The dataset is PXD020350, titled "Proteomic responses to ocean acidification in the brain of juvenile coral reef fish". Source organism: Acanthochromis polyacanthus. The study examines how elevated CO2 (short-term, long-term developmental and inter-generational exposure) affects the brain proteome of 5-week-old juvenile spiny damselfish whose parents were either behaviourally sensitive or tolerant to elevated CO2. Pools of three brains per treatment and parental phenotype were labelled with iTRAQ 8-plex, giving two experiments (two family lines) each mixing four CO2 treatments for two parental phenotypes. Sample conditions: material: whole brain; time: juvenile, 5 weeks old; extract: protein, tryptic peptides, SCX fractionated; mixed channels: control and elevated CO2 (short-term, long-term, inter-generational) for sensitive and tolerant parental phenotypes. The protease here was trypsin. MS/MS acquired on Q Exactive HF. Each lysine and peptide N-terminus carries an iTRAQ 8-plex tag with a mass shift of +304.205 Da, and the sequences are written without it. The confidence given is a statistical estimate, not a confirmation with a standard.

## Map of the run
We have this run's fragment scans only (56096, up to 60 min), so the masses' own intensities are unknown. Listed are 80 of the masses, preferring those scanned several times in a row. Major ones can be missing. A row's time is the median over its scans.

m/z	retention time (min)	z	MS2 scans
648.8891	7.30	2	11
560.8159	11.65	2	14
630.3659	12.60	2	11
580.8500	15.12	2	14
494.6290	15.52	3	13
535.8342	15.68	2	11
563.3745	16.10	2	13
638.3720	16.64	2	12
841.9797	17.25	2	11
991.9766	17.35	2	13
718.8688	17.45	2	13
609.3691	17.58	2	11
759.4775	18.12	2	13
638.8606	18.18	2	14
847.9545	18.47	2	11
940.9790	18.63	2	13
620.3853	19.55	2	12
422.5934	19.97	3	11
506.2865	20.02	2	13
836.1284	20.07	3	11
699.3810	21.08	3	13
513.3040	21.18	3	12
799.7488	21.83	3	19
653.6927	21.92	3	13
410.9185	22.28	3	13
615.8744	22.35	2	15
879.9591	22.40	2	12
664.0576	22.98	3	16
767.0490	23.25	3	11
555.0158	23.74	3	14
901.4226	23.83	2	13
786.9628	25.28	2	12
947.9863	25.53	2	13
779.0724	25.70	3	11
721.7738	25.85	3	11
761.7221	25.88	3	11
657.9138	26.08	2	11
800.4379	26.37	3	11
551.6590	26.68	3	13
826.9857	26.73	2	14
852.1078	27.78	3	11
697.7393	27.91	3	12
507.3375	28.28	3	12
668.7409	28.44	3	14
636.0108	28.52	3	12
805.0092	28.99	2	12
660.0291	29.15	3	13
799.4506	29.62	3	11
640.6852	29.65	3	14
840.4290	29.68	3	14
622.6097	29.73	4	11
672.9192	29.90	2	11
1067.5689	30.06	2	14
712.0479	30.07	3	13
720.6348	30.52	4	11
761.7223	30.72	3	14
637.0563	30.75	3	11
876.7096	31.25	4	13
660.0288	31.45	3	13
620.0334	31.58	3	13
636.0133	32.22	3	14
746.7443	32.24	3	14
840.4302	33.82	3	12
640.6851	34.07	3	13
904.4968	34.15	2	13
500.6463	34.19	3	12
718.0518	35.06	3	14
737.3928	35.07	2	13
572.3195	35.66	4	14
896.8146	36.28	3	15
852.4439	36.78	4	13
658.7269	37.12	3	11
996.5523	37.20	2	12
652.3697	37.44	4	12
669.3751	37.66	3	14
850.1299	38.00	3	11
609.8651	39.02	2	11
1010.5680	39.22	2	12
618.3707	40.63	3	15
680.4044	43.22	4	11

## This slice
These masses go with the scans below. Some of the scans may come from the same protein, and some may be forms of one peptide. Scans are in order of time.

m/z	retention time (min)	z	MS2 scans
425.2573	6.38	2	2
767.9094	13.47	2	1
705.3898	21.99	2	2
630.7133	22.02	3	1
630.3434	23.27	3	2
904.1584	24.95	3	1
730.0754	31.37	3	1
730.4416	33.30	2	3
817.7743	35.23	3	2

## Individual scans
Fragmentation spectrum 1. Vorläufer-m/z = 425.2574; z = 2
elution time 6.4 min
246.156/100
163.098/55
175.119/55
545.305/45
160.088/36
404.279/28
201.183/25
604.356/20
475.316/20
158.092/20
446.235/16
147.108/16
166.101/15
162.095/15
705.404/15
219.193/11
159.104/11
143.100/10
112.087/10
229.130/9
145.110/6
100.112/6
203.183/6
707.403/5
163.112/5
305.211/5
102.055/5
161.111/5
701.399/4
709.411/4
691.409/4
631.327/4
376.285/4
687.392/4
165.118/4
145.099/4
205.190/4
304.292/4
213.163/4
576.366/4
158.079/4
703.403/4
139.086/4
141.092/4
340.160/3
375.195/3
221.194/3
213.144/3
Peptide: unidentified

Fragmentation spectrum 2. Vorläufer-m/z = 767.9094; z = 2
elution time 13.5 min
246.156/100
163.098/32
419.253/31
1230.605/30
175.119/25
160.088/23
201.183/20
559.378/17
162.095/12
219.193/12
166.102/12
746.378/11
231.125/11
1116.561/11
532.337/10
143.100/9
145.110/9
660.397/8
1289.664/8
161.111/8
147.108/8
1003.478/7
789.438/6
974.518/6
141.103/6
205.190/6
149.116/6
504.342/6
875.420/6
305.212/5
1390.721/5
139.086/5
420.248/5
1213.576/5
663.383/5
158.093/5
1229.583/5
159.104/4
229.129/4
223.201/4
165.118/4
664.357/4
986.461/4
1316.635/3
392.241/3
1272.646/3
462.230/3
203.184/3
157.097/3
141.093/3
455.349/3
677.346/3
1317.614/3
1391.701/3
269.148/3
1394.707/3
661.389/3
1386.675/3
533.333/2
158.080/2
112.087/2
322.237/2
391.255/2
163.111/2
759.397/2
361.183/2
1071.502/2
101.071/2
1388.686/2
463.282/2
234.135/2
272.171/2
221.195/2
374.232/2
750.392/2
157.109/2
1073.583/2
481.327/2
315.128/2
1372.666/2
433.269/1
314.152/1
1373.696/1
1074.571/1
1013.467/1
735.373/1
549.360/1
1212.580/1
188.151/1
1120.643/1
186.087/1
Peptide: NLQEGQVTDAR [very high, 99%]
Source protein: CCR4-NOT transcription complex subunit 9 (CNOT9, A0A3Q1G4U8)
Labelled peaks:
| m/z | ion |
|---|---|
| 101.071 | immonium Q |
| 112.087 | immonium R-17 |
| 157.109 | y1-18 |
| 158.093 | y1-17 |
| 175.119 | y1 |
| 186.087 | internal GQ |
| 229.129 | y2-17 |
| 246.156 | y2 |
| 305.212 | cleaved tag |
| 315.128 | internal QEG |
| 361.183 | y3 |
| 391.255 | a1 |
| 419.253 | b1 |
| 462.230 | y4 |
| 504.342 | a2 |
| 532.337 | b2 |
| 660.397 | b3 |
| 746.378 | y7 |
| 759.397 | prec-17(2+) |
| 789.438 | b4 |
| 875.420 | y8 |
| 974.518 | b6 |
| 1003.478 | y9 |
| 1073.583 | b7 |
| 1116.561 | y10 |
| 1272.646 | b9-17 |
| 1289.664 | b9 |

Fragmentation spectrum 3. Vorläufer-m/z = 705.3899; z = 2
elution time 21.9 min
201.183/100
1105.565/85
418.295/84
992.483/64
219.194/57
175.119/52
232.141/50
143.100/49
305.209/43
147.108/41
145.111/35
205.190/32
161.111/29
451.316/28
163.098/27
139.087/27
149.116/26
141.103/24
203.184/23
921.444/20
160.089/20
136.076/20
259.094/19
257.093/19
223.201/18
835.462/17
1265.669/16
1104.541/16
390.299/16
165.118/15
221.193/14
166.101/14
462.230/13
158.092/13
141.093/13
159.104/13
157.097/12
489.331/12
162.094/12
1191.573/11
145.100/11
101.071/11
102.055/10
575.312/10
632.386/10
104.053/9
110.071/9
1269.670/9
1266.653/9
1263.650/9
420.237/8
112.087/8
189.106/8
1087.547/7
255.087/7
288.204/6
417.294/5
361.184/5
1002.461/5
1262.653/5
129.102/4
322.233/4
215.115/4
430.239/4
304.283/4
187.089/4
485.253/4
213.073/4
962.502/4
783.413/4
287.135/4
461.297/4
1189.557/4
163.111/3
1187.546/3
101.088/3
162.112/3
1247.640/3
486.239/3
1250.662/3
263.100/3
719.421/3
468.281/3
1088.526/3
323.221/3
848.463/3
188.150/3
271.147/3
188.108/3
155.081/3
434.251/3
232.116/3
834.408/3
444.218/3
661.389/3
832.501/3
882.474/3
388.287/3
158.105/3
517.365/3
Peptide: IASQMITEGR [very high, 99%]
Source protein: COP9 signalosome complex subunit 4 (A0A3Q1FZN9)
Labelled peaks:
| m/z | ion |
|---|---|
| 101.071 | immonium Q |
| 102.055 | immonium E |
| 104.053 | immonium M |
| 112.087 | immonium R-17 |
| 158.092 | y1-17 |
| 175.119 | y1 |
| 215.115 | y2-17 |
| 232.141 | y2 |
| 287.135 | internal ASQ |
| 305.209 | cleaved tag |
| 361.184 | y3 |
| 390.299 | a1 |
| 418.295 | b1 |
| 444.218 | y4-18 |
| 462.230 | y4 |
| 489.331 | b2 |
| 575.312 | y5 |
| 834.408 | y7 |
| 835.462 | b5 |
| 921.444 | y8 |
| 992.483 | y9 |

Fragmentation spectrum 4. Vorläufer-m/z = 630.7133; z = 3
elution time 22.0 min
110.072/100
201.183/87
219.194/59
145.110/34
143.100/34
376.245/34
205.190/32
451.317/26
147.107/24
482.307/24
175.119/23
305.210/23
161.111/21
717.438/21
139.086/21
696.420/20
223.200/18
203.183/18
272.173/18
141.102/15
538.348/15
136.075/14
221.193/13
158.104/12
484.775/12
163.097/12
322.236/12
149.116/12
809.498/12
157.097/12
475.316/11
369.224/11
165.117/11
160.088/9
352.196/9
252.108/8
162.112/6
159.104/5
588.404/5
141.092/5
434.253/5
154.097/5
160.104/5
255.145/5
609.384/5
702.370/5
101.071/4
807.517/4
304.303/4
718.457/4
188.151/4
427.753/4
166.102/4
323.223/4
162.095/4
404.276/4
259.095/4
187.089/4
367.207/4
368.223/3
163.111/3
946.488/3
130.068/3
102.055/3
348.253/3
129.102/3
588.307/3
Peptide: AVIEHNLLSASK [very high, 99%]
Source protein: COP9 signalosome complex subunit 4 (A0A3Q1FZN9)
Labelled peaks:
| m/z | ion |
|---|---|
| 102.055 | immonium E |
| 110.072 | immonium H |
| 305.210 | cleaved tag |
| 348.253 | a1 |
| 376.245 | b1 |
| 427.753 | b5(2+) |
| 451.317 | y1 |
| 475.316 | b2 |
| 484.775 | b6(2+) |
| 538.348 | y2 |
| 588.404 | b3 |
| 609.384 | y3 |
| 696.420 | y4 |
| 717.438 | b4 |
| 809.498 | y5 |

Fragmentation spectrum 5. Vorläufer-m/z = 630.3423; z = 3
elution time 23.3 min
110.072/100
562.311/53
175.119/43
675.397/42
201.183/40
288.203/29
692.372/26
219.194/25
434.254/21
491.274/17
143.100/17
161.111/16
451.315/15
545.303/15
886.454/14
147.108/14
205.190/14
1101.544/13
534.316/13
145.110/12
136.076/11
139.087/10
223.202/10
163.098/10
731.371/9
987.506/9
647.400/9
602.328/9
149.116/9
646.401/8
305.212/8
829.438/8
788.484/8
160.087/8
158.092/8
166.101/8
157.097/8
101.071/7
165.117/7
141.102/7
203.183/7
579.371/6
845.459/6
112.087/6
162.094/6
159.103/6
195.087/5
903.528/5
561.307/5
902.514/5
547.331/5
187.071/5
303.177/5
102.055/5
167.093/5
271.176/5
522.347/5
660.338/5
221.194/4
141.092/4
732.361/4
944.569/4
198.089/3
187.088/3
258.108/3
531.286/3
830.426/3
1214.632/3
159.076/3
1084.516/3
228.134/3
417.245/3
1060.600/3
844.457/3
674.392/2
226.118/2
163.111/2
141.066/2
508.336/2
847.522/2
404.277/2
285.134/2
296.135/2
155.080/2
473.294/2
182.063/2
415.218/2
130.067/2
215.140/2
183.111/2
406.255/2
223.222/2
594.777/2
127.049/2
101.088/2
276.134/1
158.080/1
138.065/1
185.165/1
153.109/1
Peptide: EGALLNTGHFQELR [very high, 99%]
Source protein: 5'-nucleotidase (A0A3Q1GYC4)
Labelled peaks:
| m/z | ion |
|---|---|
| 101.071 | immonium Q |
| 102.055 | immonium E |
| 110.072 | immonium H |
| 112.087 | immonium R-17 |
| 141.066 | internal TG-18 |
| 158.092 | y1-17 |
| 159.076 | internal TG |
| 167.093 | internal GH-28 |
| 175.119 | y1 |
| 195.087 | internal GH |
| 228.134 | internal LN |
| 258.108 | internal QE |
| 271.176 | y2-17 |
| 276.134 | internal FQ |
| 285.134 | internal HF |
| 288.203 | y2 |
| 296.135 | internal TGH |
| 305.212 | cleaved tag |
| 406.255 | a1 |
| 415.218 | y6(2+) |
| 417.245 | y3 |
| 434.254 | b1 |
| 491.274 | b2 |
| 534.316 | a3 |
| 545.303 | y4 |
| 562.311 | b3 |
| 647.400 | a4 |
| 675.397 | b4 |
| 692.372 | y5 |
| 788.484 | b5 |
| 829.438 | y6 |
| 886.454 | y7 |
| 902.514 | b6 |
| 987.506 | y8 |
| 1060.600 | b8 |
| 1084.516 | y9-17 |
| 1101.544 | y9 |
| 1214.632 | y10 |

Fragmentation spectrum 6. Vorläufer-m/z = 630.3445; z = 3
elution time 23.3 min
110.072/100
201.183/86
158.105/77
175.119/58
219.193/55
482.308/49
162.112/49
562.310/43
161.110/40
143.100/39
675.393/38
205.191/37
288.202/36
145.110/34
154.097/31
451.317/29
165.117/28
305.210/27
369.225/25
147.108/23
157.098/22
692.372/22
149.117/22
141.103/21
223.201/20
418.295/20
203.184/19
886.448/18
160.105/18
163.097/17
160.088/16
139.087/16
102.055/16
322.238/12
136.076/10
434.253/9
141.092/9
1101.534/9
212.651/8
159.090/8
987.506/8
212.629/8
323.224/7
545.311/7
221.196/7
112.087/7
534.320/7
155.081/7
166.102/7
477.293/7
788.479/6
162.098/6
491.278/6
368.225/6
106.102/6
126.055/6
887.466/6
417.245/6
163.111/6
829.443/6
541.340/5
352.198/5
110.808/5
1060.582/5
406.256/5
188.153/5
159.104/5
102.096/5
The same precursor as scan 5 and at about the same time. Shared peaks include scan 5's y2, y3, y4, y5, y6, y7, y8 and y9.
Peptide: EGALLNTGHFQELR [very high, 99%]
Source protein: 5'-nucleotidase (A0A3Q1GYC4)
Labelled peaks:
| m/z | ion |
|---|---|
| 102.055 | immonium E |
| 110.072 | immonium H |
| 112.087 | immonium R-17 |
| 175.119 | y1 |
| 288.202 | y2 |
| 305.210 | cleaved tag |
| 406.256 | a1 |
| 417.245 | y3 |
| 434.253 | b1 |
| 491.278 | b2 |
| 534.320 | a3 |
| 545.311 | y4 |
| 562.310 | b3 |
| 675.393 | b4 |
| 692.372 | y5 |
| 788.479 | b5 |
| 829.443 | y6 |
| 886.448 | y7 |
| 987.506 | y8 |
| 1060.582 | b8 |
| 1101.534 | y9 |

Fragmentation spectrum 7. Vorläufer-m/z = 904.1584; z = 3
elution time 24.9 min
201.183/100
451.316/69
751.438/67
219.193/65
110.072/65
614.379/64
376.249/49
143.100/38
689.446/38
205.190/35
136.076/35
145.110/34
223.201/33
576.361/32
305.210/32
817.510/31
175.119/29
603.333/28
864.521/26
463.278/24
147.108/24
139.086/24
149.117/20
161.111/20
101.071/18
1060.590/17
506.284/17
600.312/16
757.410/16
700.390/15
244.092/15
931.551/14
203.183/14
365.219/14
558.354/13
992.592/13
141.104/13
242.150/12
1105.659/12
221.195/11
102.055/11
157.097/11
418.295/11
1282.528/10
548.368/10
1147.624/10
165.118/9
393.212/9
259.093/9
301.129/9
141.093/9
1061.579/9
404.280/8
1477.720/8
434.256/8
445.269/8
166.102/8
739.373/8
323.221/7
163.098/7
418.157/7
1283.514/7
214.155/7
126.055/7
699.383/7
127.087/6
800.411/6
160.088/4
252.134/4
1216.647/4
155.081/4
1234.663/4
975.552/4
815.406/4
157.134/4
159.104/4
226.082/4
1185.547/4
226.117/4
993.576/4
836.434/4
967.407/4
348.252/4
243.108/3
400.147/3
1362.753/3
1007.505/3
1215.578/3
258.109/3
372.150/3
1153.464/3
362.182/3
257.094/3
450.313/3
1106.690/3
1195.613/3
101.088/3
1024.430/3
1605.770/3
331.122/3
Peptide: ASLLQNESSNEQLQIHYK [very high, 99%]
Source protein: COP9 signalosome complex subunit 4 (A0A3Q1FZN9)
Labelled peaks:
| m/z | ion |
|---|---|
| 101.071 | immonium Q |
| 102.055 | immonium E |
| 110.072 | immonium H |
| 136.076 | immonium Y |
| 214.155 | internal LQ-28 |
| 226.082 | internal NE-18 |
| 242.150 | internal LQ |
| 243.108 | internal QN |
| 244.092 | internal NE |
| 258.109 | internal EQ |
| 301.129 | internal HY |
| 305.210 | cleaved tag |
| 331.122 | internal NES |
| 348.252 | a1 |
| 372.150 | internal QNE |
| 376.249 | b1 |
| 418.157 | internal NESS |
| 445.269 | b2-18 |
| 451.316 | y1 |
| 463.278 | b2 |
| 548.368 | a3 |
| 558.354 | b3-18 |
| 576.361 | b3 |
| 614.379 | y2 |
| 689.446 | b4 |
| 751.438 | y3 |
| 817.510 | b5 |
| 864.521 | y4 |
| 931.551 | b6 |
| 975.552 | y5-17 |
| 992.592 | y5 |
| 1060.590 | b7 |
| 1105.659 | y6 |
| 1147.624 | b8 |
| 1216.647 | b9-18 |
| 1234.663 | b9 |
| 1362.753 | y8 |
| 1477.720 | b11 |

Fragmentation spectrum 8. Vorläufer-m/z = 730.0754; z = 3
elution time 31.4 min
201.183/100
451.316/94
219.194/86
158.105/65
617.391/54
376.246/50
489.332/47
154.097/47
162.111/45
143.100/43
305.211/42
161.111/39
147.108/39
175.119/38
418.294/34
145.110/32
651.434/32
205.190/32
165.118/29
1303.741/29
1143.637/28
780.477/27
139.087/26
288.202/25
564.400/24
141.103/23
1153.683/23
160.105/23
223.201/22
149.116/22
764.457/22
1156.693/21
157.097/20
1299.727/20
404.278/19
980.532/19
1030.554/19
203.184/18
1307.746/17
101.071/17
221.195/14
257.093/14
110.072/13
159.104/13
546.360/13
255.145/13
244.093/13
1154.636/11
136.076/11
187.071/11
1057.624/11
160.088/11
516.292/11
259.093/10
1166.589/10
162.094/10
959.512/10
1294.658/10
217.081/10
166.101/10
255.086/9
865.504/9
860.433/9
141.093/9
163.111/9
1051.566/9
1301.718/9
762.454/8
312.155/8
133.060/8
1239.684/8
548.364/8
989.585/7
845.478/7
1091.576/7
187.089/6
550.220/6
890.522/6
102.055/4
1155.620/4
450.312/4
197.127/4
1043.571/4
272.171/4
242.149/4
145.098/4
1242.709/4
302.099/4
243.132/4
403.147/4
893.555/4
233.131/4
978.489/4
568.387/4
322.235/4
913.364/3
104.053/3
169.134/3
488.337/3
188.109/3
Peptide: AIQFTDADQLESLK selected as M+1 [very high, 99%]
Source protein: COP9 signalosome complex subunit 4 (A0A3Q1FZN9)
Labelled peaks:
| m/z | ion |
|---|---|
| 101.071 | immonium Q |
| 102.055 | immonium E |
| 302.099 | internal DAD |
| 305.211 | cleaved tag |
| 376.246 | b1 |
| 403.147 | internal TDAD |
| 451.316 | y1 |
| 489.332 | b2 |
| 564.400 | y2 |
| 617.391 | b3 |
| 651.434 | y3 |
| 762.454 | y4-18 |
| 764.457 | b4 |
| 780.477 | y4 |
| 865.504 | b5 |
| 893.555 | y5 |
| 980.532 | b6 |
| 1051.566 | b7 |
| 1166.589 | b8 |
| 1294.658 | b9 |

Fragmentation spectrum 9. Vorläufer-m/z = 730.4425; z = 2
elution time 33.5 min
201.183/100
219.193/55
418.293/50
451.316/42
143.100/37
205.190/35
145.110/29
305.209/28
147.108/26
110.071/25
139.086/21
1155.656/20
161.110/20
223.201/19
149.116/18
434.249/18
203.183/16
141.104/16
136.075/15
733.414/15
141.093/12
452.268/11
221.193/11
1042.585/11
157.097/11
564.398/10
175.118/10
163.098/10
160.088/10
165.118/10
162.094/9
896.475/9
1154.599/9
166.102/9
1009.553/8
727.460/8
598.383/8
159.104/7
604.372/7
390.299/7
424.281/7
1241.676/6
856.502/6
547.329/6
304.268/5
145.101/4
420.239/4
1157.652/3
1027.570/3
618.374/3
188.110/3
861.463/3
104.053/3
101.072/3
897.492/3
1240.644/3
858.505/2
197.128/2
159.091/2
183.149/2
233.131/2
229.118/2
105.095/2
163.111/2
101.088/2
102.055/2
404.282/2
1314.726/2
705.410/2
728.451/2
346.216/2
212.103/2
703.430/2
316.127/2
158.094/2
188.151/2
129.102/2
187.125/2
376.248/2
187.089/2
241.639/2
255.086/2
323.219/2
Peptide: LEAMFLK [high, 90%]
Source protein: Protein FAM33A (A0A3Q1GA37)
Labelled peaks:
| m/z | ion |
|---|---|
| 102.055 | immonium E |
| 104.053 | immonium M |
| 305.209 | cleaved tag |
| 390.299 | a1 |
| 418.293 | b1 |
| 451.316 | y1 |
| 547.329 | b2 |
| 564.398 | y2 |
| 618.374 | b3 |
| 896.475 | b5 |
| 1009.553 | b6 |
| 1042.585 | y6 |

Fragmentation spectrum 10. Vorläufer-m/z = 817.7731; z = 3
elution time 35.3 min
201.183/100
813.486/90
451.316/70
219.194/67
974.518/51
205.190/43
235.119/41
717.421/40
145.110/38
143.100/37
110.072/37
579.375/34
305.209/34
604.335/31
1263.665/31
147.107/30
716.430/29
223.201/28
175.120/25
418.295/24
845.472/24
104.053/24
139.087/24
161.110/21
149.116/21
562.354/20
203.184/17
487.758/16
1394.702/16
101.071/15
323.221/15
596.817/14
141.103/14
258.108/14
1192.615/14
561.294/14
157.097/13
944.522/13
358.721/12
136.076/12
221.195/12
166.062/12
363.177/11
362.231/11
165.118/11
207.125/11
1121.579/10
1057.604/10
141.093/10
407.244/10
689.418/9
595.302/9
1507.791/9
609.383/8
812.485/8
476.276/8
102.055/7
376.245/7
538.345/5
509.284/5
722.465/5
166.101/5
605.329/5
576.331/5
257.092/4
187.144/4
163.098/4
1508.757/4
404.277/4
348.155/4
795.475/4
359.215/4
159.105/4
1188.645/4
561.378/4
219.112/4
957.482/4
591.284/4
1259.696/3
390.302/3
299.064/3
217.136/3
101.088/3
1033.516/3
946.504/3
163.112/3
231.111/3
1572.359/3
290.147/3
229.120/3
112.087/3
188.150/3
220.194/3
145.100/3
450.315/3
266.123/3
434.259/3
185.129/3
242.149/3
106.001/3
Peptide: GNQLQEFAAMLMPHQK [very high, 99%]
Source protein: COP9 signalosome complex subunit 4 (A0A3Q1FZN9)
Labelled peaks:
| m/z | ion |
|---|---|
| 101.071 | immonium Q |
| 102.055 | immonium E |
| 104.053 | immonium M |
| 110.072 | immonium H |
| 290.147 | internal FAA |
| 305.209 | cleaved tag |
| 348.155 | internal EFA |
| 358.721 | y3(2+) |
| 362.231 | b1 |
| 363.177 | internal PHQ |
| 407.244 | y4(2+) |
| 451.316 | y1 |
| 476.276 | b2 |
| 562.354 | y2-17 |
| 576.331 | a3 |
| 579.375 | y2 |
| 604.335 | b3 |
| 689.418 | a4 |
| 716.430 | y3 |
| 717.421 | b4 |
| 795.475 | y4-18 |
| 813.486 | y4 |
| 845.472 | b5 |
| 944.522 | y5 |
| 957.482 | b6-17 |
| 974.518 | b6 |
| 1057.604 | y6 |
| 1121.579 | b7 |
| 1188.645 | y7 |
| 1192.615 | b8 |
| 1259.696 | y8 |
| 1263.665 | b9 |
| 1394.702 | b10 |
| 1507.791 | b11 |

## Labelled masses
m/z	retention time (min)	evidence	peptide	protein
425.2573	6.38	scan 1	unknown	-
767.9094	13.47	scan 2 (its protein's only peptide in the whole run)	NLQEGQVTDAR	CNOT9 (rests on one peptide)
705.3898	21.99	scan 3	IASQMITEGR	COP9 signalosome complex subunit 4 (A0A3Q1FZN9)
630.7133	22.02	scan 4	AVIEHNLLSASK	COP9 signalosome complex subunit 4 (A0A3Q1FZN9)
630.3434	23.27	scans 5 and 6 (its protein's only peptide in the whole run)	EGALLNTGHFQELR	5'-nucleotidase (A0A3Q1GYC4) (rests on one peptide)
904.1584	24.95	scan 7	ASLLQNESSNEQLQIHYK	COP9 signalosome complex subunit 4 (A0A3Q1FZN9)
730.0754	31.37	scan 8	AIQFTDADQLESLK selected as M+1	COP9 signalosome complex subunit 4 (A0A3Q1FZN9)
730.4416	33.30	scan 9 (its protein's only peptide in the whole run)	LEAMFLK	Protein FAM33A (A0A3Q1GA37) (rests on one peptide)
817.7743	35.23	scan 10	GNQLQEFAAMLMPHQK	COP9 signalosome complex subunit 4 (A0A3Q1FZN9)

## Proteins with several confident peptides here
- Scans 3, 4, 7, 8 and 10: 5 peptides of COP9 signalosome complex subunit 4 (A0A3Q1FZN9). These scans cover residues 33-46, 171-188, 275-290, 303-314 and 338-347 of its 406 residues.